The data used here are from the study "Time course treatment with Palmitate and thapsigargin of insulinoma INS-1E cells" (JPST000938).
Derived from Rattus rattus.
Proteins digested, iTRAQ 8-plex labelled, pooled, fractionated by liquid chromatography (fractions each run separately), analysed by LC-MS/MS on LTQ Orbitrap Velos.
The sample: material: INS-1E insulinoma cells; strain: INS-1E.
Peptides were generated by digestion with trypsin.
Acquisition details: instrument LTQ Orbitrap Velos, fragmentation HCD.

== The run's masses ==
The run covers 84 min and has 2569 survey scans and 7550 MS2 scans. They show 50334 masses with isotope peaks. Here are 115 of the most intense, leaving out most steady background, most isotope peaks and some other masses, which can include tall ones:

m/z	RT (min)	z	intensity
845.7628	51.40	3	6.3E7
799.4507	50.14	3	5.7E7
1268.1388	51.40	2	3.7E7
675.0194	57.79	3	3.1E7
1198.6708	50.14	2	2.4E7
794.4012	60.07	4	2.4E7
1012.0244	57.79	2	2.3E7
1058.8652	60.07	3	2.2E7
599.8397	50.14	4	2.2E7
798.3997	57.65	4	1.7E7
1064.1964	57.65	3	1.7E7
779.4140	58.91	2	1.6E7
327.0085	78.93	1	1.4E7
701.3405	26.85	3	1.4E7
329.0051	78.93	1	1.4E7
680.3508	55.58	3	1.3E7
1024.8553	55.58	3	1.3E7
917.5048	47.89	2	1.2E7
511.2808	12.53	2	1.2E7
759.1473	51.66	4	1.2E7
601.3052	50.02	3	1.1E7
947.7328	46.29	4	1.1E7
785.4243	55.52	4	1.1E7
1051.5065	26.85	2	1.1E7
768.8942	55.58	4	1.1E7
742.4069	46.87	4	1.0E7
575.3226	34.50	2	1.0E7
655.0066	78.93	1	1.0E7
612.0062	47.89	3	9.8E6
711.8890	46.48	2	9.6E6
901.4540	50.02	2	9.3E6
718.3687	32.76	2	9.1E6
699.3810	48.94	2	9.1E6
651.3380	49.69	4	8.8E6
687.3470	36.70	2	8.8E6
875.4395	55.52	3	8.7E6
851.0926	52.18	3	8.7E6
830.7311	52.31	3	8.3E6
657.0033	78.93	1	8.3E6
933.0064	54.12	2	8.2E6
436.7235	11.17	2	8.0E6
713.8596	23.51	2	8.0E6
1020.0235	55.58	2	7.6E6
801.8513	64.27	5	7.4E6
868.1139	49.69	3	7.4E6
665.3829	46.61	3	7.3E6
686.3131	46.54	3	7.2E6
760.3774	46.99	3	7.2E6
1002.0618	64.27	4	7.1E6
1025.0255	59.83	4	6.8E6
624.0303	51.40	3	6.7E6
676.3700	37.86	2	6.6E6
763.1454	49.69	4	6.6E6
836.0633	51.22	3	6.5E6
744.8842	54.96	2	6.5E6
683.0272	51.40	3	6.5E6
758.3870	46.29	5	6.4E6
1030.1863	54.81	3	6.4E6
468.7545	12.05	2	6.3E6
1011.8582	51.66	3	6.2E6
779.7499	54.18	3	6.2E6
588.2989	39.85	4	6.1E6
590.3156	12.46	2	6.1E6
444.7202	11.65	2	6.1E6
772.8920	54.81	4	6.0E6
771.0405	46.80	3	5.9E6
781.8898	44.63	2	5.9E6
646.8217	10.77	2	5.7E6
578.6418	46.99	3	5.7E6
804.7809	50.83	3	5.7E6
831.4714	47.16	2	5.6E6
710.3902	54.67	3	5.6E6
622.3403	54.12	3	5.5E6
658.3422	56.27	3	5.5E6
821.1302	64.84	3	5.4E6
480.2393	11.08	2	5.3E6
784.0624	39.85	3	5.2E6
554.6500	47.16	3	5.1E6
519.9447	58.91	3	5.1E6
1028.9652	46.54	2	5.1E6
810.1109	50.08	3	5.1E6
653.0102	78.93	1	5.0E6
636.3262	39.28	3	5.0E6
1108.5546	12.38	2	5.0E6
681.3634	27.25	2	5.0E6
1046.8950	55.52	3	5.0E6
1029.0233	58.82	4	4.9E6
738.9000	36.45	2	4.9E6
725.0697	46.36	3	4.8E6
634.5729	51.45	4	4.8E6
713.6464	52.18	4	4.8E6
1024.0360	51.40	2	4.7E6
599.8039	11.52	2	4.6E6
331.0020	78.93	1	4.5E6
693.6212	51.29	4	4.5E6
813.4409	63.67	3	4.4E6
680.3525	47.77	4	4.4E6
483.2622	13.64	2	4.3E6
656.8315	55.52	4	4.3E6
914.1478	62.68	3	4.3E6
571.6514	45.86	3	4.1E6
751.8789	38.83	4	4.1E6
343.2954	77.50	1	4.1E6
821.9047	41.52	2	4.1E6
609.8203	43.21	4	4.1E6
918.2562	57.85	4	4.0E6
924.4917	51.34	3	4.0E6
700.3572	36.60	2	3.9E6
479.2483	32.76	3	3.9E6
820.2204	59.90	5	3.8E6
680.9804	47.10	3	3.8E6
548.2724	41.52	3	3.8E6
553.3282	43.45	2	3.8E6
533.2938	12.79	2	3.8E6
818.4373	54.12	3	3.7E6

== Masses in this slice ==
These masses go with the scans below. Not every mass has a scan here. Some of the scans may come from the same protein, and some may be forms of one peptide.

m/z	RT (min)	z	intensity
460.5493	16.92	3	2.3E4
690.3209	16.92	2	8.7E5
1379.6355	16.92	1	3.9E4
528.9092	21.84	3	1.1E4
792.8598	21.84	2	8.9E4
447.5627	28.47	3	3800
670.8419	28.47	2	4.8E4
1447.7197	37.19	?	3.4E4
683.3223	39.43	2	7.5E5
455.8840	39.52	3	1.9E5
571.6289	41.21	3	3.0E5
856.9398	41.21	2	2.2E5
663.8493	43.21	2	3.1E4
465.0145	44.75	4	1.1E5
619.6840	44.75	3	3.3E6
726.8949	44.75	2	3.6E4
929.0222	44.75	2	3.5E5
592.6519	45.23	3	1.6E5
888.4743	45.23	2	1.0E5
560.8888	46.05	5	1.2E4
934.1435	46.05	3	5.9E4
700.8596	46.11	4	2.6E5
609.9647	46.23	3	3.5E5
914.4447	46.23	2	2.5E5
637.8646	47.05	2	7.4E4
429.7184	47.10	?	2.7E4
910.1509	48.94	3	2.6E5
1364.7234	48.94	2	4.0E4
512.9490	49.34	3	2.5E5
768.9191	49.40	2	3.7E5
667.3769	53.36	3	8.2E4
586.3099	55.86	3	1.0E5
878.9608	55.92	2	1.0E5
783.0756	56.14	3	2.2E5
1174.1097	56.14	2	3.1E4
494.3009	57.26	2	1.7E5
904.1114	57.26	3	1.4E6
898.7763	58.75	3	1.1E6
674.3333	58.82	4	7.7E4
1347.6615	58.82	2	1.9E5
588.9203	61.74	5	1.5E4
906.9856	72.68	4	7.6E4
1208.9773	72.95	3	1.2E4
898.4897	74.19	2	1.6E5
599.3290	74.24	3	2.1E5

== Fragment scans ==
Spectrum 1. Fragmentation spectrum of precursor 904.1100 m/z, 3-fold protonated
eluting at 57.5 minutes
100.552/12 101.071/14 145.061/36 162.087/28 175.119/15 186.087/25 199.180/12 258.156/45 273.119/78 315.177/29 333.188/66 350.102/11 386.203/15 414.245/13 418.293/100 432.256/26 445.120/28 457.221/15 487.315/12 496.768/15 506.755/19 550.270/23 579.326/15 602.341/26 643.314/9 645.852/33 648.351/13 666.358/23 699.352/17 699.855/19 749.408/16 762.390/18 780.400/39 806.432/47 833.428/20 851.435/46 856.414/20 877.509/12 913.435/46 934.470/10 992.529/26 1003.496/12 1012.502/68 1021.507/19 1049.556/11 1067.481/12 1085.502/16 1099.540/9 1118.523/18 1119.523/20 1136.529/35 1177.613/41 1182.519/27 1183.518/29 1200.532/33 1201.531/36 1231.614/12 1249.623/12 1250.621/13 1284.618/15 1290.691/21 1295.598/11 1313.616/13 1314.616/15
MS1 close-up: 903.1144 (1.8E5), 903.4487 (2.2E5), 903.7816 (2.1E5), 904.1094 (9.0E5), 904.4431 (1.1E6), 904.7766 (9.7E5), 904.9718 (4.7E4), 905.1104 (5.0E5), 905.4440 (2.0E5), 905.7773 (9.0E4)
Rank 1: [iTRAQ8plex]-LC[Carbamidomethyl]DFGVSGQLIDSM[Dioxidation]ANSFVGTR [very low, 35%]
Peaks accounted for: 175.119 (y1); 333.188 (y3); 432.256 (y4); 579.326 (y5); 666.358 (y6); 780.400 (y7); 851.435 (y8); 418.293 (b1); 258.156 (y2-H2O); 315.177 (y3-H2O); 414.245 (y4-H2O); 648.351 (y6-H2O); 762.390 (y7-H2O); 833.428 (y8-H2O); 1250.621 (b9-H2O); 273.119 (int SGQ); 386.203 (int SGQL); 101.071 (Imm-Q)

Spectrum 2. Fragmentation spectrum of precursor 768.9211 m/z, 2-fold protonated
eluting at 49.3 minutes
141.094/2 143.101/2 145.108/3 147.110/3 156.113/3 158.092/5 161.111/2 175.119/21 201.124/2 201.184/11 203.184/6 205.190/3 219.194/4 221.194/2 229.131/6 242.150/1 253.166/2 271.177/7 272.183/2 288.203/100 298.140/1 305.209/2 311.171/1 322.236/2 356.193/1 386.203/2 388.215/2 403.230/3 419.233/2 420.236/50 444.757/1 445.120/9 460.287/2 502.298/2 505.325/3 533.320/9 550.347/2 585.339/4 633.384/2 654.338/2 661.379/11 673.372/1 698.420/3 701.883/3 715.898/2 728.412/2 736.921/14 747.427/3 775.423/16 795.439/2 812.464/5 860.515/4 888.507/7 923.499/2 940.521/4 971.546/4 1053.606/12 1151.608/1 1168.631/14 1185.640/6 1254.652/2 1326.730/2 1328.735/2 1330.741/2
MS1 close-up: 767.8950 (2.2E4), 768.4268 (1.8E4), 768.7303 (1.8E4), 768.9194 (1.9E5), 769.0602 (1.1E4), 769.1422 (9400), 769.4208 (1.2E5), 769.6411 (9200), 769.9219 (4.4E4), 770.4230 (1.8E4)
Rank 1: [iTRAQ8plex]-DLQNLM[Oxidation]VDLR [very high, 99%]
Peaks accounted for: 175.119 (y1); 288.203 (y2); 403.230 (y3); 502.298 (y4); 420.236 (b1); 533.320 (b2); 661.379 (b3); 775.423 (b4); 888.507 (b5); 158.092 (y1-NH3); 271.177 (y2-NH3); 386.203 (y3-NH3); 585.339 (y5-CH4SO); 698.420 (y6-CH4SO); 812.464 (y7-CH4SO); 940.521 (y8-CH4SO); 1053.606 (y9-CH4SO); 971.546 (b6-CH4SO); 1185.640 (b8-CH4SO); 505.325 (a2); 633.384 (a3); 747.427 (a4); 860.515 (a5); 736.921 (prec-CH4SO^2+); 242.150 (int LQ); 356.193 (int LQN); 305.209 (cleaved tag); 272.183 (y2-NH3 13C)

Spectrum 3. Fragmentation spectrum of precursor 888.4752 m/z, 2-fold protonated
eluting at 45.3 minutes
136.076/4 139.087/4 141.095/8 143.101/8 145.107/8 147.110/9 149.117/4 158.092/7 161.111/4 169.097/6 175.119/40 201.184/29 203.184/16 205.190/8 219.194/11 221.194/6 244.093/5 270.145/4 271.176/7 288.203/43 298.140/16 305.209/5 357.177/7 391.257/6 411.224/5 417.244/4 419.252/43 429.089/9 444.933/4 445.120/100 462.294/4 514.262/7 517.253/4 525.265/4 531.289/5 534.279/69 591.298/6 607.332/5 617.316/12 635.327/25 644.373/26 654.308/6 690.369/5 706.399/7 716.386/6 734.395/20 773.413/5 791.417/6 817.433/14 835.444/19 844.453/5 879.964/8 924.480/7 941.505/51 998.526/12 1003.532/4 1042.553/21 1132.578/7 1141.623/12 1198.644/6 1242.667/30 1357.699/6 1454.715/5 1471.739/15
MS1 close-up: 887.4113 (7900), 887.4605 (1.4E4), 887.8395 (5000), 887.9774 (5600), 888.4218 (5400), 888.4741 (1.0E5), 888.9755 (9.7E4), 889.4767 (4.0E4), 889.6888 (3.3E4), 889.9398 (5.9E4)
Rank 1: [iTRAQ8plex]-NDTVTPAELNELR [very high, 99%]
Peaks accounted for: 175.119 (y1); 288.203 (y2); 417.244 (y3); 531.289 (y4); 644.373 (y5); 773.413 (y6); 844.453 (y7); 941.505 (y8); 1042.553 (y9); 1141.623 (y10); 1242.667 (y11); 1357.699 (y12); 419.252 (b1); 534.279 (b2); 635.327 (b3); 734.395 (b4); 835.444 (b5); 1003.532 (b7); 1132.578 (b8); 158.092 (y1-NH3); 271.176 (y2-NH3); 514.262 (y4-NH3); 924.480 (y8-NH3); 517.253 (b2-NH3); 617.316 (b3-H2O); 716.386 (b4-H2O); 817.433 (b5-H2O); 1471.739 (b11-NH3); 391.257 (a1); 607.332 (a3); 706.399 (a4); 879.964 (prec-NH3^2+); 169.097 (int PA); 244.093 (int NE); 270.145 (int TPA); 298.140 (int PAE); 357.177 (int ELN); 411.224 (int PAEL); 525.265 (int PAELN); 654.308 (int PAELNE); 305.209 (cleaved tag)

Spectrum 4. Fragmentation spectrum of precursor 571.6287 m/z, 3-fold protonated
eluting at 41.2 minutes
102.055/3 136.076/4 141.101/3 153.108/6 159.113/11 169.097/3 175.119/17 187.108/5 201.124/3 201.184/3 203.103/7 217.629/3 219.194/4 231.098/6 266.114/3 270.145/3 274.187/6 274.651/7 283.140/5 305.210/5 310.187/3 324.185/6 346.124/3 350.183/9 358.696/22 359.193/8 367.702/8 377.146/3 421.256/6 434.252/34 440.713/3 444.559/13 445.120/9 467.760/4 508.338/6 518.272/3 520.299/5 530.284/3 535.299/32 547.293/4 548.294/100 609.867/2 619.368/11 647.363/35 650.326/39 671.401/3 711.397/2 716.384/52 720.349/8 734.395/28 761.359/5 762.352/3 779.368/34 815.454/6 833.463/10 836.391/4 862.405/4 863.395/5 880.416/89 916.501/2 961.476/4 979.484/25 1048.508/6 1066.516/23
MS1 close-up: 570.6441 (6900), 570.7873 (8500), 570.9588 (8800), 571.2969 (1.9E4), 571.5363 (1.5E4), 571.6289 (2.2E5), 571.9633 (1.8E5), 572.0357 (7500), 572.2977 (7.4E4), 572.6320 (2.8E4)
Rank 1: [iTRAQ8plex]-ENVSVTEDNFVR [very high, 99%]
Peaks accounted for: 175.119 (y1); 274.187 (y2); 421.256 (y3); 535.299 (y4); 650.326 (y5); 779.368 (y6); 880.416 (y7); 440.713 (y7^2+); 979.484 (y8); 1066.516 (y9); 434.252 (b1); 548.294 (b2); 647.363 (b3); 734.395 (b4); 833.463 (b5); 518.272 (y4-NH3); 761.359 (y6-H2O); 862.405 (y7-H2O); 863.395 (y7-NH3); 961.476 (y8-H2O); 1048.508 (y9-H2O); 530.284 (b2-H2O); 716.384 (b4-H2O); 815.454 (b5-H2O); 916.501 (b6-H2O); 520.299 (a2); 619.368 (a3); 159.113 (int VS-CO); 169.097 (int VS-H2O); 187.108 (int VS); 201.124 (int VT); 203.103 (int TE-CO); 231.098 (int TE); 346.124 (int TED); 377.146 (int DNF); 102.055 (Imm-E); 305.210 (cleaved tag); 762.352 (y6-H2O 13C)

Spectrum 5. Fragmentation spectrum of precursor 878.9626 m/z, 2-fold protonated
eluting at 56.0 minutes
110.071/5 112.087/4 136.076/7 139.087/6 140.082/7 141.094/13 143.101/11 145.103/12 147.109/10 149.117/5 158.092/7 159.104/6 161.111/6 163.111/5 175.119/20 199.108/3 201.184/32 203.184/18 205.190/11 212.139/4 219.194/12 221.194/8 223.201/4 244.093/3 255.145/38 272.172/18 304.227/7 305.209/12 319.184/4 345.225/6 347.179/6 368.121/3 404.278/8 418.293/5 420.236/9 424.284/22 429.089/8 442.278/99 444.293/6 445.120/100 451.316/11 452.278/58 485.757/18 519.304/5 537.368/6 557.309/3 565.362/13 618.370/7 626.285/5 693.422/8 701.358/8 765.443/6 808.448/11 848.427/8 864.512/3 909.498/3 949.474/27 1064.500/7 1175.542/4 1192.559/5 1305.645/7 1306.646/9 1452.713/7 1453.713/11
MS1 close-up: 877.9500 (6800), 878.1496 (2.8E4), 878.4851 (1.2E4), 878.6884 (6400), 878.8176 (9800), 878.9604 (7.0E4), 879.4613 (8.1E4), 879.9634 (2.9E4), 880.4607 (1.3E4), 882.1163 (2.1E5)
Rank 1: [iTRAQ8plex]-FLQDTFGSDGLPR [very high, 99%]
Peaks accounted for: 175.119 (y1); 272.172 (y2); 442.278 (y4); 557.309 (y5); 701.358 (y7); 848.427 (y8); 949.474 (y9); 1064.500 (y10); 1192.559 (y11); 1305.645 (y12); 452.278 (b1); 565.362 (b2); 693.422 (b3); 808.448 (b4); 909.498 (b5); 158.092 (y1-NH3); 255.145 (y2-NH3); 1175.542 (y11-NH3); 424.284 (a1); 537.368 (a2); 244.093 (int QD); 112.087 (Imm-R-NH3); 305.209 (cleaved tag); 1306.646 (y12 13C)

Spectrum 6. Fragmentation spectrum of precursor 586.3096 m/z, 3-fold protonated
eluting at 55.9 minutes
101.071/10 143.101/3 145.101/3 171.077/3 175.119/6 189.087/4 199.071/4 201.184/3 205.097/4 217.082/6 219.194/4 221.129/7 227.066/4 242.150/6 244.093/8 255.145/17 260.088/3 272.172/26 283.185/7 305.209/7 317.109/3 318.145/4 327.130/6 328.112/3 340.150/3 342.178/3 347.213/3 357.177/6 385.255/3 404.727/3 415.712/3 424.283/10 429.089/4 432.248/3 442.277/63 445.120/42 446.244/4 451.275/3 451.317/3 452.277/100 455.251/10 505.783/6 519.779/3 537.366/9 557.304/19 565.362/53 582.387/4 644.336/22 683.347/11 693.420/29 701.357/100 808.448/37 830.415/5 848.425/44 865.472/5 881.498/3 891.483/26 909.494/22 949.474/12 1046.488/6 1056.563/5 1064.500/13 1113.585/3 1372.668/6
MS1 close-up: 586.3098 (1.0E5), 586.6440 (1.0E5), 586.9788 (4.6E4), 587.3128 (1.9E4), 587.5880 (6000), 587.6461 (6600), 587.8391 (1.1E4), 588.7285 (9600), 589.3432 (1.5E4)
The same neutral mass as scan 5, at another charge and at about the same time. Shared peaks include that scan's y1, y2, y4, y5, y7, y8, y9 and y10.
Rank 1: [iTRAQ8plex]-FLQDTFGSDGLPR [very high, 99%]
Peaks accounted for: 175.119 (y1); 272.172 (y2); 385.255 (y3); 442.277 (y4); 557.304 (y5); 644.336 (y6); 701.357 (y7); 848.425 (y8); 949.474 (y9); 1064.500 (y10); 452.277 (b1); 565.362 (b2); 693.420 (b3); 808.448 (b4); 909.494 (b5); 1056.563 (b6); 1113.585 (b7); 1372.668 (b10); 255.145 (y2-NH3); 683.347 (y7-H2O); 342.178 (y7-H2O^2+); 830.415 (y8-H2O); 415.712 (y8-H2O^2+); 1046.488 (y10-H2O); 891.483 (b5-H2O); 424.283 (a1); 537.366 (a2); 881.498 (a5); 189.087 (int DT-CO); 199.071 (int DT-H2O); 205.097 (int FG); 217.082 (int DT); 242.150 (int LQ); 244.093 (int QD); 260.088 (int GSD); 317.109 (int GSDG); 357.177 (int LQD); 101.071 (Imm-Q); 305.209 (cleaved tag)

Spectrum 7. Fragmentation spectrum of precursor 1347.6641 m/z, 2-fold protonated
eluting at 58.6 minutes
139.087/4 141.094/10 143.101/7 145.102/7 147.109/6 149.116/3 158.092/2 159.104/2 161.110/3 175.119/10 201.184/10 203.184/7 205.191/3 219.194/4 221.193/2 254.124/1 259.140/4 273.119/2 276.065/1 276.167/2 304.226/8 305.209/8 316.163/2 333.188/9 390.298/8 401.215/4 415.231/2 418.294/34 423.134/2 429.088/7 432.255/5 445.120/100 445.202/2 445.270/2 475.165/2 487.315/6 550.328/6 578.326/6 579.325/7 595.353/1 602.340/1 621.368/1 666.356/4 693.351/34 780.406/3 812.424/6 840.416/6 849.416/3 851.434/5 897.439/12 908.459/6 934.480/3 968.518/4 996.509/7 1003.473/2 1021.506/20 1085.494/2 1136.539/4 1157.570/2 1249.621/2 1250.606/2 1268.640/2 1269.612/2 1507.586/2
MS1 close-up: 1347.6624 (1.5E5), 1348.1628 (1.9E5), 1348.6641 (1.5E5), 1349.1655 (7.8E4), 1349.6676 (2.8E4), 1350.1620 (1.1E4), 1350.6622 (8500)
Rank 1: [iTRAQ8plex]-LC[Carbamidomethyl]DFGVSGQLIDSM[Oxidation]ANSFVGTR [very high, 99%]
Peaks accounted for: 175.119 (y1); 276.167 (y2); 333.188 (y3); 432.255 (y4); 579.325 (y5); 666.356 (y6); 780.406 (y7); 851.434 (y8); 1085.494 (y10); 418.294 (b1); 578.326 (b2); 693.351 (b3); 840.416 (b4); 897.439 (b5); 996.509 (b6); 1268.640 (b9); 158.092 (y1-NH3); 259.140 (y2-NH3); 316.163 (y3-NH3); 415.231 (y4-NH3); 934.480 (y9-CH4SO); 1021.506 (y10-CH4SO); 1136.539 (y11-CH4SO); 1249.621 (y12-CH4SO); 1250.606 (b9-H2O); 390.298 (a1); 550.328 (a2); 812.424 (a4); 968.518 (a6); 273.119 (int SGQ); 423.134 (int C[Carbamidomethyl]DF); 305.209 (cleaved tag)

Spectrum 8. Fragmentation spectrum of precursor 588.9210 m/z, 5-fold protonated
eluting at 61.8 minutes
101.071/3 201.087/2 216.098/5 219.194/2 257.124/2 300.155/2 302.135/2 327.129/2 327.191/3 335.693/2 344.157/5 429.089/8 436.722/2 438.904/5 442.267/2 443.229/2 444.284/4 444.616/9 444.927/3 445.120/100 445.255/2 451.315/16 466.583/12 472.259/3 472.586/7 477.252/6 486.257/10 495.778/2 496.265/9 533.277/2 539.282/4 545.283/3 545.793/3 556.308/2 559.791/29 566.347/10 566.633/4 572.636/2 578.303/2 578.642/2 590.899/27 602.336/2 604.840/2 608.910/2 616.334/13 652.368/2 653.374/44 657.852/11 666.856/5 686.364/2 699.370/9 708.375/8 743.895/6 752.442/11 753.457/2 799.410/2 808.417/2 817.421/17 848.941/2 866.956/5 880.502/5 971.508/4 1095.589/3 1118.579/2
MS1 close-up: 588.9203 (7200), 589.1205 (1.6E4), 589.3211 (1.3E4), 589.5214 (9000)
Rank 1: [iTRAQ8plex]-HIN[Deamidated]DSVFLTTAEVISQQVSDK[iTRAQ8plex] [high, 95%]
Peaks accounted for: 451.315 (y1); 566.347 (y2); 653.374 (y3); 327.191 (y3^2+); 752.442 (y4); 880.502 (y5); 1095.589 (y7); 604.840 (y8^2+); 442.267 (b1); 335.693 (b3^2+); 436.722 (b5^2+); 971.508 (b6); 486.257 (b6^2+); 1118.579 (b7); 559.791 (b7^2+); 616.334 (b8^2+); 666.856 (b9^2+); 817.421 (b12^2+); 866.956 (b13^2+); 495.778 (y6-H2O^2+); 496.265 (y6-NH3^2+); 652.368 (b3-H2O); 477.252 (b6-H2O^2+); 657.852 (b9-H2O^2+); 708.375 (b10-H2O^2+); 743.895 (b11-H2O^2+); 808.417 (b12-H2O^2+); 201.087 (int AE); 216.098 (int SQ); 257.124 (int QQ); 300.155 (int AEV); 302.135 (int DSV); 344.157 (int SQQ); 443.229 (int SQQV); 101.071 (Imm-Q); 753.457 (y4 13C)

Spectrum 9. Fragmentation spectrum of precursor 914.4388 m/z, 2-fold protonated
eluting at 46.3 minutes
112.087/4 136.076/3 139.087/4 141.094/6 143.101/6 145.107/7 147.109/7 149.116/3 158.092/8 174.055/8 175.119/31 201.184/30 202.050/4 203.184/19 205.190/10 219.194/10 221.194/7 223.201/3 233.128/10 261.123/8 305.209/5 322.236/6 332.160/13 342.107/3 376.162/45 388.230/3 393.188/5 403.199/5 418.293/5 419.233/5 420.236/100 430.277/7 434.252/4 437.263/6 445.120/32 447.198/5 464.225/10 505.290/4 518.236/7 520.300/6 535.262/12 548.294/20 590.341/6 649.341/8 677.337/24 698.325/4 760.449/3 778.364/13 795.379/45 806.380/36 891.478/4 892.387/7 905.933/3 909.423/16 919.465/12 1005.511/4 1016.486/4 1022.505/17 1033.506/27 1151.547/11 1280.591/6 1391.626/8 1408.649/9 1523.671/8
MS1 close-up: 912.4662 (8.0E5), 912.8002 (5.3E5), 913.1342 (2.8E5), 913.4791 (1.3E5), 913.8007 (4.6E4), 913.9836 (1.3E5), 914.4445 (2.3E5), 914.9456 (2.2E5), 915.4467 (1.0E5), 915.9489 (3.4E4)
Rank 1: [iTRAQ8plex]-DQEELNPYAAW[Dioxidation]R [high, 90%]
Peaks accounted for: 175.119 (y1); 393.188 (y2); 464.225 (y3); 535.262 (y4); 698.325 (y5); 795.379 (y6); 909.423 (y7); 1022.505 (y8); 1151.547 (y9); 1280.591 (y10); 1408.649 (y11); 420.236 (b1); 548.294 (b2); 677.337 (b3); 806.380 (b4); 919.465 (b5); 1033.506 (b6); 158.092 (y1-NH3); 376.162 (y2-NH3); 447.198 (y3-NH3); 518.236 (y4-NH3); 892.387 (y7-NH3); 1391.626 (y11-NH3); 1016.486 (b6-NH3); 520.300 (a2); 649.341 (a3); 891.478 (a5); 1005.511 (a6); 905.933 (prec-NH3^2+); 233.128 (int PY-CO); 261.123 (int PY); 332.160 (int PYA); 403.199 (int PYAA); 112.087 (Imm-R-NH3); 136.076 (Imm-Y); 305.209 (cleaved tag)

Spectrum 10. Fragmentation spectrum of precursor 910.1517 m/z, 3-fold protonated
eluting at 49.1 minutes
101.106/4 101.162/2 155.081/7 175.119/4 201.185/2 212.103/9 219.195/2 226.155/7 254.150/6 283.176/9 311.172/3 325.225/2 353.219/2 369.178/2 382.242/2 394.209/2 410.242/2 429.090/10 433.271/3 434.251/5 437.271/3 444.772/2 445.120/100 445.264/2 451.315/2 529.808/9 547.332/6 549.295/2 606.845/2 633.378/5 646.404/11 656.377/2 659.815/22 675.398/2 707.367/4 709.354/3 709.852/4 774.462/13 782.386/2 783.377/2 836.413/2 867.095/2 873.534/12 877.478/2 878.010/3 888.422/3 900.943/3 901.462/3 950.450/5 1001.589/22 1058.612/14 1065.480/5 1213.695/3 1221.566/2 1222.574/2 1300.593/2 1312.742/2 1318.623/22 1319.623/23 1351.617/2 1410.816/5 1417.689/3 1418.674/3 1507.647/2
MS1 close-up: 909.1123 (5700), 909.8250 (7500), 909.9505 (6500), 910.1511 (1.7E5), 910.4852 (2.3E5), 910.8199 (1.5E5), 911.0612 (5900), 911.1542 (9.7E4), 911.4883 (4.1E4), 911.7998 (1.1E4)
Rank 1: [iTRAQ8plex]-ELVQVQGPGVVPGVDNESASSSIR [very high, 99%]
Peaks accounted for: 175.119 (y1); 549.295 (y5); 707.367 (y7); 836.413 (y8); 950.450 (y9); 1065.480 (y10); 1221.566 (y12); 1318.623 (y13); 659.815 (y13^2+); 1417.689 (y14); 709.354 (y14^2+); 434.251 (b1); 547.332 (b2); 646.404 (b3); 774.462 (b4); 873.534 (b5); 1001.589 (b6); 1058.612 (b7); 1410.816 (b11); 1300.593 (y13-H2O); 212.103 (int GPG); 254.150 (int PGV); 311.172 (int GPGV); 353.219 (int PGVV); 369.178 (int PGVD); 709.852 (y14^2+ 13C); 1222.574 (y12 13C); 1319.623 (y13 13C); 1418.674 (y14 13C)

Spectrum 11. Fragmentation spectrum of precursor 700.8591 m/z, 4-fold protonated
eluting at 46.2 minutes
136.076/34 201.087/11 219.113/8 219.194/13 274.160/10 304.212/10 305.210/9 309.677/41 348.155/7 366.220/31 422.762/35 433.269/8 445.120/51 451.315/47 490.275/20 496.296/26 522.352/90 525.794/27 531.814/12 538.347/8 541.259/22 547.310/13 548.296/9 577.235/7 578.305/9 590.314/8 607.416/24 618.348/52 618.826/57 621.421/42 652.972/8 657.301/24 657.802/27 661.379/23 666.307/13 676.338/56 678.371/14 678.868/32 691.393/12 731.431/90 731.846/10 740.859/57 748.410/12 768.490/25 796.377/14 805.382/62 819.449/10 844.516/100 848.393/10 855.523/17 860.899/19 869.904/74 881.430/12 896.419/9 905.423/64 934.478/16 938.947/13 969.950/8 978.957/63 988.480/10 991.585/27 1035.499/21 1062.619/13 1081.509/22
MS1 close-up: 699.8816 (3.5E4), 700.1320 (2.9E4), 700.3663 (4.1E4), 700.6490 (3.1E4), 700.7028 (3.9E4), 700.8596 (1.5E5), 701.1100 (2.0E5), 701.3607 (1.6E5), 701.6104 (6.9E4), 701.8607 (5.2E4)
Rank 1: [iTRAQ8plex]-QNALLFAEEEDGEAGAEDK[iTRAQ8plex]R [very high, 99%]
Peaks accounted for: 607.416 (y2); 304.212 (y2^2+); 490.275 (y6^2+); 525.794 (y7^2+); 590.314 (y8^2+); 618.826 (y9^2+); 676.338 (y10^2+); 740.859 (y11^2+); 805.382 (y12^2+); 869.904 (y13^2+); 905.423 (y14^2+); 978.957 (y15^2+); 652.972 (y15^3+); 1035.499 (y16^2+); 433.269 (b1); 547.310 (b2); 618.348 (b3); 731.431 (b4); 844.516 (b5); 991.585 (b6); 1062.619 (b7); 796.377 (y12-H2O^2+); 860.899 (y13-H2O^2+); 896.419 (y14-H2O^2+); 969.950 (y15-H2O^2+); 201.087 (int AE); 219.113 (int FA); 348.155 (int FAE); 748.410 (int AEDK[iTRAQ8plex]); 305.210 (cleaved tag)

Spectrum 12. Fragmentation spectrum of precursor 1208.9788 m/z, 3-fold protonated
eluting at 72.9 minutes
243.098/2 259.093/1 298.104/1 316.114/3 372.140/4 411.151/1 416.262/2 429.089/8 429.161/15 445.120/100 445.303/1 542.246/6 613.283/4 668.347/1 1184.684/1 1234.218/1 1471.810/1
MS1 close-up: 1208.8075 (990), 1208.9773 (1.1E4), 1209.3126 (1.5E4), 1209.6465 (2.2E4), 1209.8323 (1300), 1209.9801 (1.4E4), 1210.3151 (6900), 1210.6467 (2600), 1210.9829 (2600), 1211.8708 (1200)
Rank 1: [Acetyl]-AEEGIAAGGVM[Oxidation]DVNTALQEVLK[iTRAQ8plex]TALIHDGLAR [low, 60%]
Peaks accounted for: 416.262 (y4); 668.347 (y6); 243.098 (b2); 372.140 (b3); 429.161 (b4); 542.246 (b5); 613.283 (b6); 411.151 (b4-H2O); 298.104 (int EEG-H2O); 316.114 (int EEG)

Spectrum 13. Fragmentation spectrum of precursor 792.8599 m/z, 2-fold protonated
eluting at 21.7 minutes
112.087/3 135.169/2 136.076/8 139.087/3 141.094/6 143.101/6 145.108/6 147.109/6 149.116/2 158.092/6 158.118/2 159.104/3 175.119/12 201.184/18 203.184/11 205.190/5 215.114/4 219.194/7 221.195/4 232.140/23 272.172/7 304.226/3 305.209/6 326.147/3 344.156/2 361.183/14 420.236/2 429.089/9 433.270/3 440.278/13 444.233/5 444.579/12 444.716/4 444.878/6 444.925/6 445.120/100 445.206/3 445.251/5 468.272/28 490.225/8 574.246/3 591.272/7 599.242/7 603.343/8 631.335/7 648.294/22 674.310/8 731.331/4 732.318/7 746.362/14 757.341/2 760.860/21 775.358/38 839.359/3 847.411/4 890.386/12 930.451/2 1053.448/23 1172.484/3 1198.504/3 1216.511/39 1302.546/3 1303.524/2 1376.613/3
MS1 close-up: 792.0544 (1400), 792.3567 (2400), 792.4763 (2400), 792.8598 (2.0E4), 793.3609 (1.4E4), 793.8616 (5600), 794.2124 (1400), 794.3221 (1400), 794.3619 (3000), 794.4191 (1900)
Rank 1: [iTRAQ8plex]-YYDTM[Oxidation]TEEGR [very high, 99%]
Peaks accounted for: 175.119 (y1); 232.140 (y2); 361.183 (y3); 490.225 (y4); 591.272 (y5); 839.359 (y7); 468.272 (b1); 631.335 (b2); 746.362 (b3); 847.411 (b4); 158.092 (y1-NH3); 215.114 (y2-NH3); 344.156 (y3-NH3); 574.246 (y5-NH3); 674.310 (y6-CH4SO); 775.358 (y7-CH4SO); 890.386 (y8-CH4SO); 1053.448 (y9-CH4SO); 930.451 (b5-CH4SO); 440.278 (a1); 603.343 (a2); 760.860 (prec-CH4SO^2+); 112.087 (Imm-R-NH3); 136.076 (Imm-Y); 305.209 (cleaved tag)

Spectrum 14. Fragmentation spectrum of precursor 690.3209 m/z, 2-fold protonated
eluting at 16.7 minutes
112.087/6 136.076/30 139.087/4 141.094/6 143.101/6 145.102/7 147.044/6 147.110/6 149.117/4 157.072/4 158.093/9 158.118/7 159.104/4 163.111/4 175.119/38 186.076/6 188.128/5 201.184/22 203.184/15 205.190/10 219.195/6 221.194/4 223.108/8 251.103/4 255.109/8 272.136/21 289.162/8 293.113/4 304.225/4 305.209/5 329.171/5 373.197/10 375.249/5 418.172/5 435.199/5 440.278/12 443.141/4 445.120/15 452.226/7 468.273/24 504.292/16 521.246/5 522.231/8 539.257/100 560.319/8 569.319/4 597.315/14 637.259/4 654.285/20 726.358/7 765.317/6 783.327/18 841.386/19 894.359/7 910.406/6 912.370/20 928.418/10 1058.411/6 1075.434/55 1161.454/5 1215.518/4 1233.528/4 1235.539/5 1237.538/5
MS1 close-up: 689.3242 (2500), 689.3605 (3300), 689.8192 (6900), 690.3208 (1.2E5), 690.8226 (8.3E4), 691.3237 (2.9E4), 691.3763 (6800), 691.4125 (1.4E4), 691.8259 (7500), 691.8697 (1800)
Rank 1: [iTRAQ8plex]-YEEDSYNR [very high, 99%]
Peaks accounted for: 175.119 (y1); 289.162 (y2); 452.226 (y3); 539.257 (y4); 654.285 (y5); 783.327 (y6); 912.370 (y7); 468.273 (b1); 597.315 (b2); 726.358 (b3); 841.386 (b4); 928.418 (b5); 158.093 (y1-NH3); 272.136 (y2-NH3); 435.199 (y3-NH3); 521.246 (y4-H2O); 522.231 (y4-NH3); 637.259 (y5-NH3); 765.317 (y6-H2O); 894.359 (y7-H2O); 910.406 (b5-H2O); 440.278 (a1); 569.319 (a2); 223.108 (int SY-CO); 251.103 (int SY); 112.087 (Imm-R-NH3); 136.076 (Imm-Y); 305.209 (cleaved tag)

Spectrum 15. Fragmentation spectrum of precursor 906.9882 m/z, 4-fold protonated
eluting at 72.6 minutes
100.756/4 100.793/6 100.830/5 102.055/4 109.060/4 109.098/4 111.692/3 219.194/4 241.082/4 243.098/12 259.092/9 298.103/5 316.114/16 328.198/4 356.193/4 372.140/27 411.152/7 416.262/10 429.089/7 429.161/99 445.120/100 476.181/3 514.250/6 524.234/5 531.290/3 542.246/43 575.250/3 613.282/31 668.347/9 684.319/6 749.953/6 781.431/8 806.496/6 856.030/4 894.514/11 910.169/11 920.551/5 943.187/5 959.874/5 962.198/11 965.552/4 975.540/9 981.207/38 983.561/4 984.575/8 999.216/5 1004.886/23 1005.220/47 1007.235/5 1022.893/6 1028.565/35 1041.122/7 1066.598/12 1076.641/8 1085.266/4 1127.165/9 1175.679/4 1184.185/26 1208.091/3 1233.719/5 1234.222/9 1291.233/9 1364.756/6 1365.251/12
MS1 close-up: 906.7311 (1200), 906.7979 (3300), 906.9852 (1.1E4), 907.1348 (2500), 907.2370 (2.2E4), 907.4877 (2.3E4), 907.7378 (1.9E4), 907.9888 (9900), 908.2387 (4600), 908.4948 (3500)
Rank 1: [Acetyl]-AEEGIAAGGVM[Oxidation]DVNTALQEVLK[iTRAQ8plex]TALIHDGLAR [very high, 99%]
Peaks accounted for: 416.262 (y4); 531.290 (y5); 668.347 (y6); 781.431 (y7); 894.514 (y8); 965.552 (y9); 1066.598 (y10); 749.953 (y11^2+); 806.496 (y12^2+); 856.030 (y13^2+); 920.551 (y14^2+); 984.575 (y15^2+); 1041.122 (y16^2+); 1076.641 (y17^2+); 1127.165 (y18^2+); 1184.185 (y19^2+); 1233.719 (y20^2+); 1291.233 (y21^2+); 1364.756 (y22^2+); 910.169 (y22^3+); 943.187 (y23^3+); 962.198 (y24^3+); 981.207 (y25^3+); 1004.886 (y26^3+); 1028.565 (y27^3+); 1085.266 (y29^3+); 243.098 (b2); 372.140 (b3); 429.161 (b4); 542.246 (b5); 613.282 (b6); 684.319 (b7); 1175.679 (y19-NH3^2+); 411.152 (b4-H2O); 524.234 (b5-H2O); 514.250 (a5); 241.082 (int EE-H2O); 259.092 (int EE); 298.103 (int EEG-H2O); 316.114 (int EEG); 476.181 (int M[Oxidation]DVN); 102.055 (Imm-E); 1005.220 (y26^3+ 13C); 1234.222 (y20^2+ 13C); 1365.251 (y22^2+ 13C)

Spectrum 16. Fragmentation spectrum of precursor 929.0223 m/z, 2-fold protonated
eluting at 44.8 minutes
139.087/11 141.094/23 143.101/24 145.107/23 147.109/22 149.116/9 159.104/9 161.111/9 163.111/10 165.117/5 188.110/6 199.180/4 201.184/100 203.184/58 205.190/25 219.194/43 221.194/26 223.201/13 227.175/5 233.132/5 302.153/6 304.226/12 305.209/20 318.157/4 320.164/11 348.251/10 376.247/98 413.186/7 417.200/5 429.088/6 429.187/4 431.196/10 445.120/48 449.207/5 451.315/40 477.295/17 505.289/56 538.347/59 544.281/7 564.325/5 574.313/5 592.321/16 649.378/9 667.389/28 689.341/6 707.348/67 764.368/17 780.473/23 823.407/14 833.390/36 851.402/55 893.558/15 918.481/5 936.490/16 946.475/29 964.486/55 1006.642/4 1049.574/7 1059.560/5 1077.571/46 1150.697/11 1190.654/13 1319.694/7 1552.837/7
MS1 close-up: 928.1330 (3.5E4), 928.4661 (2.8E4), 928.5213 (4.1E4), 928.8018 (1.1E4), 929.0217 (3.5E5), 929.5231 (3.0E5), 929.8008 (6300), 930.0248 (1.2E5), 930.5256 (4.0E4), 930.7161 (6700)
Rank 1: [iTRAQ8plex]-AESDGSLLLESK[iTRAQ8plex] [very high, 99%]
Peaks accounted for: 451.315 (y1); 538.347 (y2); 667.389 (y3); 780.473 (y4); 893.558 (y5); 1006.642 (y6); 1150.697 (y8); 376.247 (b1); 505.289 (b2); 592.321 (b3); 707.348 (b4); 764.368 (b5); 851.402 (b6); 964.486 (b7); 1077.571 (b8); 1190.654 (b9); 1319.694 (b10); 649.378 (y3-H2O); 574.313 (b3-H2O); 689.341 (b4-H2O); 833.390 (b6-H2O); 946.475 (b7-H2O); 1059.560 (b8-H2O); 348.251 (a1); 477.295 (a2); 564.325 (a3); 823.407 (a6); 936.490 (a7); 1049.574 (a8); 199.180 (int LL-CO); 227.175 (int LL); 305.209 (cleaved tag)

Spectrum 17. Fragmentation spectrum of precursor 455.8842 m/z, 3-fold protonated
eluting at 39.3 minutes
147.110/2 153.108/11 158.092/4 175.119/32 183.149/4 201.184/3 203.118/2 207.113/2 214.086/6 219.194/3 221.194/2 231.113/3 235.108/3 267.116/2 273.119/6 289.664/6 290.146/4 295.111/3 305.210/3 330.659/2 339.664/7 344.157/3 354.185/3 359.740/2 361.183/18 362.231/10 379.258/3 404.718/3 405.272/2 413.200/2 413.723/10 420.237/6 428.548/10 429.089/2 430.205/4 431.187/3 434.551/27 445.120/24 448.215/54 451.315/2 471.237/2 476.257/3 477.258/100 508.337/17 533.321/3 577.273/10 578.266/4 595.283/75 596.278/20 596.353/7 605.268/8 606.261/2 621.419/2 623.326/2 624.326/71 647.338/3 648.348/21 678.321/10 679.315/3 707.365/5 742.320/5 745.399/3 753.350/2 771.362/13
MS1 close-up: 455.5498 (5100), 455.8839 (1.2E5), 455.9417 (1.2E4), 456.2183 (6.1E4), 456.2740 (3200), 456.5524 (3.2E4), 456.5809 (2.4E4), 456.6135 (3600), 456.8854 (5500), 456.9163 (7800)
Rank 1: [iTRAQ8plex]-GDFM[Oxidation]FSADR [very high, 99%]
Peaks accounted for: 175.119 (y1); 290.146 (y2); 361.183 (y3); 448.215 (y4); 595.283 (y5); 742.320 (y6); 362.231 (b1); 477.258 (b2); 624.326 (b3); 771.362 (b4); 158.092 (y1-NH3); 273.119 (y2-NH3); 344.157 (y3-NH3); 430.205 (y4-H2O); 431.187 (y4-NH3); 577.273 (y5-H2O); 678.321 (y6-CH4SO); 707.365 (b4-CH4SO); 753.350 (b4-H2O); 434.551 (prec-CH4SO^3+); 207.113 (int FS-CO); 235.108 (int FS); 267.116 (int FM[Oxidation]-CO); 295.111 (int FM[Oxidation]); 305.210 (cleaved tag); 596.278 (y5 13C); 679.315 (y6-CH4SO 13C)

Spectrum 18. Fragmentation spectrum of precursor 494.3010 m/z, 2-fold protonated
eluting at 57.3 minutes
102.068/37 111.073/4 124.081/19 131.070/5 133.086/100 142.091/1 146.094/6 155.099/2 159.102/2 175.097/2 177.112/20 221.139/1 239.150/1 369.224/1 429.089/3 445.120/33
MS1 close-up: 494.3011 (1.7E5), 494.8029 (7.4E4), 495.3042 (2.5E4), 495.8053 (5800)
Rank 1: not identified

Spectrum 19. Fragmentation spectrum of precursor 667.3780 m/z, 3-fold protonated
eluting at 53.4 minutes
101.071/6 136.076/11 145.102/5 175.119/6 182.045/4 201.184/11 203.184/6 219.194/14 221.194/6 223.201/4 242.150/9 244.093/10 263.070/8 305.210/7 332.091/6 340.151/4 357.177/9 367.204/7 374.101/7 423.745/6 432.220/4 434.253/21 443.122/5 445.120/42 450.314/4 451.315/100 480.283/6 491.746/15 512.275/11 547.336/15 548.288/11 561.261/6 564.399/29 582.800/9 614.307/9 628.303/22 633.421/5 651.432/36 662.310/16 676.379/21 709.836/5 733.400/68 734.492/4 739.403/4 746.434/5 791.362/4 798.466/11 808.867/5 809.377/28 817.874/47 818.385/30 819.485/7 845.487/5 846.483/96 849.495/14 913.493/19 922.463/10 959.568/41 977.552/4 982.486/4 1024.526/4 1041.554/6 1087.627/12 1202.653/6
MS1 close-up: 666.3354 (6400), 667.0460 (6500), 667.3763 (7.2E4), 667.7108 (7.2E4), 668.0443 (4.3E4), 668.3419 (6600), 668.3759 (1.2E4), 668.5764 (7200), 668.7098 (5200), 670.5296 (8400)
Rank 1: [iTRAQ8plex]-ELEGLLQDM[Oxidation]SIK[iTRAQ8plex] [very high, 99%]
Peaks accounted for: 451.315 (y1); 564.399 (y2); 651.432 (y3); 798.466 (y4); 913.493 (y5); 1041.554 (y6); 434.253 (b1); 547.336 (b2); 676.379 (b3); 733.400 (b4); 846.483 (b5); 959.568 (b6); 1087.627 (b7); 1202.653 (b8); 633.421 (y3-H2O); 849.495 (y5-CH4SO); 977.552 (y6-CH4SO); 1024.526 (y6-NH3); 512.275 (y6-H2O^2+); 242.150 (int LQ); 244.093 (int QD); 263.070 (int DM[Oxidation]); 357.177 (int LQD); 101.071 (Imm-Q); 305.210 (cleaved tag)
Probably mixed in: [iTRAQ8plex]-RYDQDLC[Carbamidomethyl]YTDILFTEQER [z=4] - 175.119 (y1); 432.220 (y3); 561.261 (y4); 662.310 (y5); 739.403 (b3); 809.377 (y6); 922.463 (y7); 982.486 (b5)

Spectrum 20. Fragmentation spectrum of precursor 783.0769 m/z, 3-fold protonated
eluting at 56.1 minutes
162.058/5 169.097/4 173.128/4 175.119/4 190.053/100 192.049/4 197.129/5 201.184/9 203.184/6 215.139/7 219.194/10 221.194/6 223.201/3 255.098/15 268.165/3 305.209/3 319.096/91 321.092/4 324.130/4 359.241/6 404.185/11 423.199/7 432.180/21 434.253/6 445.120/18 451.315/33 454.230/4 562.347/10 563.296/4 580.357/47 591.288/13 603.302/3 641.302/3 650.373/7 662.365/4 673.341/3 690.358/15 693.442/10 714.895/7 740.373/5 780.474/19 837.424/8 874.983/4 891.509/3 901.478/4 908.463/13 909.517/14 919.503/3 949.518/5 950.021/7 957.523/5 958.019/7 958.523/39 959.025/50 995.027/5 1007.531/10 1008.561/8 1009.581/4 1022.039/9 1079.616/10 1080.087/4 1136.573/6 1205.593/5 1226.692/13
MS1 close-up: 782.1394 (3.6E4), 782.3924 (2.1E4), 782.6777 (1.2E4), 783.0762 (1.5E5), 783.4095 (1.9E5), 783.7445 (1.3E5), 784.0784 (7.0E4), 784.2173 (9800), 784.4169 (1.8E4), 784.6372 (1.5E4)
Rank 1: [Acetyl]-M[Oxidation]ELPAVGEHVFAVESIEK[iTRAQ8plex] [very high, 99%]
Peaks accounted for: 451.315 (y1); 580.357 (y2); 693.442 (y3); 780.474 (y4); 909.517 (y5); 1079.616 (y7); 1226.692 (y8); 958.523 (y15^2+); 190.053 (b1); 319.096 (b2); 432.180 (b3); 562.347 (y2-H2O); 891.509 (y5-H2O); 901.478 (y14-NH3^2+); 949.518 (y15-H2O^2+); 950.021 (y15-NH3^2+); 255.098 (b2-CH4SO); 162.058 (a1); 404.185 (a3); 169.097 (int PA); 268.165 (int PAV); 324.130 (int GEH); 423.199 (int VGEH); 454.230 (int PAVGE); 591.288 (int PAVGEH); 305.209 (cleaved tag); 959.025 (y15^2+ 13C)

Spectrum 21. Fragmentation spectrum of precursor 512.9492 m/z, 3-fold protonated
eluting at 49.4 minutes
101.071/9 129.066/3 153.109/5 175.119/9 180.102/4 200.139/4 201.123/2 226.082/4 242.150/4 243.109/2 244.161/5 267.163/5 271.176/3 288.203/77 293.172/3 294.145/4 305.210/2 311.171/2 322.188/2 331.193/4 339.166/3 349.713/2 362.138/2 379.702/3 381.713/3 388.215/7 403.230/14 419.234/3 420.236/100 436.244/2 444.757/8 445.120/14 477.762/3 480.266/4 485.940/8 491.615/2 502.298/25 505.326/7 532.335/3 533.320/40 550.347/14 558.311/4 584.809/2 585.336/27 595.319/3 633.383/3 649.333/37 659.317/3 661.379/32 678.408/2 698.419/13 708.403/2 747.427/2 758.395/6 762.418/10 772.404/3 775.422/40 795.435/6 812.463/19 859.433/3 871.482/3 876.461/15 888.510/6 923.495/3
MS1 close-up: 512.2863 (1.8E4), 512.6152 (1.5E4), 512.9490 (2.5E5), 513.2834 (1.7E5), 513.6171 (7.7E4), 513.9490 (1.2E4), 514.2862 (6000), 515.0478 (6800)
Same neutral mass as scan 2, at another charge and at about the same time. Recurring here: scan 2's b2, b3, b4, b5, y1, y2, y3 and y4.
Rank 1: [iTRAQ8plex]-DLQNLM[Oxidation]VDLR [very high, 99%]
Peaks accounted for: 175.119 (y1); 288.203 (y2); 403.230 (y3); 502.298 (y4); 649.333 (y5); 762.418 (y6); 381.713 (y6^2+); 876.461 (y7); 420.236 (b1); 533.320 (b2); 661.379 (b3); 775.422 (b4); 888.510 (b5); 271.176 (y2-NH3); 585.336 (y5-CH4SO); 698.419 (y6-CH4SO); 349.713 (y6-CH4SO^2+); 812.463 (y7-CH4SO); 859.433 (y7-NH3); 758.395 (b4-NH3); 871.482 (b5-NH3); 505.326 (a2); 633.383 (a3); 747.427 (a4); 491.615 (prec-CH4SO^3+); 242.150 (int LQ); 243.109 (int QN); 362.138 (int M[Oxidation]VD); 101.071 (Imm-Q); 305.210 (cleaved tag)

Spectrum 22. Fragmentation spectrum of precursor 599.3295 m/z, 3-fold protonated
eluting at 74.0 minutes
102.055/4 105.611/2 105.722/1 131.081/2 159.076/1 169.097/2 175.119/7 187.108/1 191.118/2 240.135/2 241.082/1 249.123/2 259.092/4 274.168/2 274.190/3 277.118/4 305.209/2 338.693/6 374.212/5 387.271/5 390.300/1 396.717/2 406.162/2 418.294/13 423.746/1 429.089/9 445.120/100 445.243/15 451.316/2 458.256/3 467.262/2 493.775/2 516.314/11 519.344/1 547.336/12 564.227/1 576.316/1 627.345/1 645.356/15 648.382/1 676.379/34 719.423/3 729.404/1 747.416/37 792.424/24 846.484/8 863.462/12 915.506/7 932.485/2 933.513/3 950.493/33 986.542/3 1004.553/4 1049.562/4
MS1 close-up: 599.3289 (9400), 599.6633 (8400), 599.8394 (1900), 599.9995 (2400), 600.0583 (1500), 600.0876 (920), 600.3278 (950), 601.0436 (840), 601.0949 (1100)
Rank 1: [iTRAQ8plex]-IEEAVSAFEELVR [very high, 99%]
Peaks accounted for: 175.119 (y1); 274.190 (y2); 387.271 (y3); 516.314 (y4); 645.356 (y5); 792.424 (y6); 396.717 (y6^2+); 863.462 (y7); 950.493 (y8); 1049.562 (y9); 418.294 (b1); 547.336 (b2); 676.379 (b3); 747.416 (b4); 846.484 (b5); 933.513 (b6); 1004.553 (b7); 627.345 (y5-H2O); 932.485 (y8-H2O); 729.404 (b4-H2O); 915.506 (b6-H2O); 986.542 (b7-H2O); 390.300 (a1); 519.344 (a2); 648.382 (a3); 719.423 (a4); 131.081 (int SA-CO); 159.076 (int SA); 169.097 (int VS-H2O); 187.108 (int VS); 241.082 (int EE-H2O); 249.123 (int FE-CO); 259.092 (int EE); 277.118 (int FE); 406.162 (int FEE); 102.055 (Imm-E); 305.209 (cleaved tag)

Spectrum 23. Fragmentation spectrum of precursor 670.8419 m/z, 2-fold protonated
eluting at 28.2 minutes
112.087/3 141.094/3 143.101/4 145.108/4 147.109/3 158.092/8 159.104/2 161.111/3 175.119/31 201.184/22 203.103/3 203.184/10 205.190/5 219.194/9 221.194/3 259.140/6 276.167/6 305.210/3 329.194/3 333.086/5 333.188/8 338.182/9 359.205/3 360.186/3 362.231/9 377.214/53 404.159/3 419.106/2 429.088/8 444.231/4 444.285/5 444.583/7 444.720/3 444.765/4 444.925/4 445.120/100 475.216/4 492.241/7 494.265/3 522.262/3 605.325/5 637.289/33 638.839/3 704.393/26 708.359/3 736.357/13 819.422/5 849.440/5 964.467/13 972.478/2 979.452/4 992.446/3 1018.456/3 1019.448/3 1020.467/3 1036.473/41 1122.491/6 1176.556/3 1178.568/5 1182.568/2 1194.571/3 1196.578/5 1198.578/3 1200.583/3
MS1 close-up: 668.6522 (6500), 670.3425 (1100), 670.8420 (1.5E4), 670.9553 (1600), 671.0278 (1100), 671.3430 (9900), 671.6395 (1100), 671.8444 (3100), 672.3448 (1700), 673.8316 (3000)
Rank 1: [iTRAQ8plex]-GC[Carbamidomethyl]DVLDTTR [very high, 99%]
Peaks accounted for: 175.119 (y1); 276.167 (y2); 377.214 (y3); 492.241 (y4); 605.325 (y5); 704.393 (y6); 819.422 (y7); 979.452 (y8); 362.231 (b1); 522.262 (b2); 637.289 (b3); 736.357 (b4); 849.440 (b5); 964.467 (b6); 158.092 (y1-NH3); 259.140 (y2-NH3); 359.205 (y3-H2O); 360.186 (y3-NH3); 475.216 (y4-NH3); 494.265 (a2); 708.359 (a4); 203.103 (int TT); 112.087 (Imm-R-NH3); 305.210 (cleaved tag)

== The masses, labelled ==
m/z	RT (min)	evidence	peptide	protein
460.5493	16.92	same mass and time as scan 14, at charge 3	[iTRAQ8plex]-YEEDSYNR	Fdps
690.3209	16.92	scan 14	[iTRAQ8plex]-YEEDSYNR	Fdps
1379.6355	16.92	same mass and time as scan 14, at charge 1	[iTRAQ8plex]-YEEDSYNR	Fdps
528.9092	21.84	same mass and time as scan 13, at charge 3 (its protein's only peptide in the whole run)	[iTRAQ8plex]-YYDTM[Oxidation]TEEGR	Slc24a2 (rests on one peptide)
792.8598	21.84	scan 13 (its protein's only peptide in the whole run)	[iTRAQ8plex]-YYDTM[Oxidation]TEEGR	Slc24a2 (rests on one peptide)
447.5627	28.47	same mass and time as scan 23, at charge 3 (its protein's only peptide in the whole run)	[iTRAQ8plex]-GC[Carbamidomethyl]DVLDTTR	Rnf213 (rests on one peptide)
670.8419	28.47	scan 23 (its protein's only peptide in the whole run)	[iTRAQ8plex]-GC[Carbamidomethyl]DVLDTTR	Rnf213 (rests on one peptide)
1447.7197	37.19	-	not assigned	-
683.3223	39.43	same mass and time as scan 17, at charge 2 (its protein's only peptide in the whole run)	[iTRAQ8plex]-GDFM[Oxidation]FSADR	Uprt (rests on one peptide)
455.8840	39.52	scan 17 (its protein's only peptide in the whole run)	[iTRAQ8plex]-GDFM[Oxidation]FSADR	Uprt (rests on one peptide)
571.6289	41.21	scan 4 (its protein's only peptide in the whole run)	[iTRAQ8plex]-ENVSVTEDNFVR	Cryzl1 (rests on one peptide)
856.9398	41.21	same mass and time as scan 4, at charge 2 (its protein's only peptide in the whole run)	[iTRAQ8plex]-ENVSVTEDNFVR	Cryzl1 (rests on one peptide)
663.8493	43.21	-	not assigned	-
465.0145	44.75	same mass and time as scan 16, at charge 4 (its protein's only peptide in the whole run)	[iTRAQ8plex]-AESDGSLLLESK[iTRAQ8plex]	Ppp4r3a (rests on one peptide)
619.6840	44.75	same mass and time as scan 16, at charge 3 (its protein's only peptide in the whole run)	[iTRAQ8plex]-AESDGSLLLESK[iTRAQ8plex]	Ppp4r3a (rests on one peptide)
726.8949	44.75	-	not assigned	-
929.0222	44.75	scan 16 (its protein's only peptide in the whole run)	[iTRAQ8plex]-AESDGSLLLESK[iTRAQ8plex]	Ppp4r3a (rests on one peptide)
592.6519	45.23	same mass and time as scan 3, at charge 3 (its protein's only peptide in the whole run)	[iTRAQ8plex]-NDTVTPAELNELR	Pi4ka (rests on one peptide)
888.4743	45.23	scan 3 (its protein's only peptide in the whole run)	[iTRAQ8plex]-NDTVTPAELNELR	Pi4ka (rests on one peptide)
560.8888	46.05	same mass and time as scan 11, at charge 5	[iTRAQ8plex]-QNALLFAEEEDGEAGAEDK[iTRAQ8plex]R	Vgf
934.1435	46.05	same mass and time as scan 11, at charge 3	[iTRAQ8plex]-QNALLFAEEEDGEAGAEDK[iTRAQ8plex]R	Vgf
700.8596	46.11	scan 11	[iTRAQ8plex]-QNALLFAEEEDGEAGAEDK[iTRAQ8plex]R	Vgf
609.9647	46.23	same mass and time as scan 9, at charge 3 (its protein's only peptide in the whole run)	[iTRAQ8plex]-DQEELNPYAAW[Dioxidation]R	Timm44 (rests on one peptide)
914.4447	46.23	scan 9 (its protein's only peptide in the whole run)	[iTRAQ8plex]-DQEELNPYAAW[Dioxidation]R	Timm44 (rests on one peptide)
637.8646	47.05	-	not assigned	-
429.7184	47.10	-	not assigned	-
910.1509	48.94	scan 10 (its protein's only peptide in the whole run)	[iTRAQ8plex]-ELVQVQGPGVVPGVDNESASSSIR	Pacc1 (rests on one peptide)
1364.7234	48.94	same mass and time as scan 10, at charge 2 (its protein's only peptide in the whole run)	[iTRAQ8plex]-ELVQVQGPGVVPGVDNESASSSIR	Pacc1 (rests on one peptide)
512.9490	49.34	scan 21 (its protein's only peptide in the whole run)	[iTRAQ8plex]-DLQNLM[Oxidation]VDLR	Ccdc51 (rests on one peptide)
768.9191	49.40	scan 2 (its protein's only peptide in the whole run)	[iTRAQ8plex]-DLQNLM[Oxidation]VDLR	Ccdc51 (rests on one peptide)
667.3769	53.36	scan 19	[iTRAQ8plex]-ELEGLLQDM[Oxidation]SIK[iTRAQ8plex]	Mia3
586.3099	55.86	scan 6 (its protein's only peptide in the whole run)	[iTRAQ8plex]-FLQDTFGSDGLPR	Man2b1 (rests on one peptide)
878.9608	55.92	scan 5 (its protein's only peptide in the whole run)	[iTRAQ8plex]-FLQDTFGSDGLPR	Man2b1 (rests on one peptide)
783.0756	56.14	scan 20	[Acetyl]-M[Oxidation]ELPAVGEHVFAVESIEK[iTRAQ8plex]	Cbx4
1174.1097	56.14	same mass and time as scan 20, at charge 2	[Acetyl]-M[Oxidation]ELPAVGEHVFAVESIEK[iTRAQ8plex]	Cbx4
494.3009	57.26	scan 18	not assigned	-
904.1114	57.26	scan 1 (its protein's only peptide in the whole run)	[iTRAQ8plex]-LC[Carbamidomethyl]DFGVSGQLIDSM[Dioxidation]ANSFVGTR (only a guess)	Map2k1 (or a close relative), if the peptide is right (rests on one peptide)
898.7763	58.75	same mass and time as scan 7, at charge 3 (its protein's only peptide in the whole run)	[iTRAQ8plex]-LC[Carbamidomethyl]DFGVSGQLIDSM[Oxidation]ANSFVGTR	Map2k1 (or a close relative) (rests on one peptide)
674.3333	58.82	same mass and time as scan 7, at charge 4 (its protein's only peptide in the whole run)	[iTRAQ8plex]-LC[Carbamidomethyl]DFGVSGQLIDSM[Oxidation]ANSFVGTR	Map2k1 (or a close relative) (rests on one peptide)
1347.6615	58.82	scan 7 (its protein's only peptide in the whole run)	[iTRAQ8plex]-LC[Carbamidomethyl]DFGVSGQLIDSM[Oxidation]ANSFVGTR	Map2k1 (or a close relative) (rests on one peptide)
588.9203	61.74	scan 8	[iTRAQ8plex]-HIN[Deamidated]DSVFLTTAEVISQQVSDK[iTRAQ8plex]	Me1
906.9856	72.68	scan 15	[Acetyl]-AEEGIAAGGVM[Oxidation]DVNTALQEVLK[iTRAQ8plex]TALIHDGLAR	Rps12
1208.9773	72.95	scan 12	[Acetyl]-AEEGIAAGGVM[Oxidation]DVNTALQEVLK[iTRAQ8plex]TALIHDGLAR (uncertain)	Rps12, if the peptide is right
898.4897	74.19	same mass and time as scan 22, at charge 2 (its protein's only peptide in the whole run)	[iTRAQ8plex]-IEEAVSAFEELVR	Asph (rests on one peptide)
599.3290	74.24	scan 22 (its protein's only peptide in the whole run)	[iTRAQ8plex]-IEEAVSAFEELVR	Asph (rests on one peptide)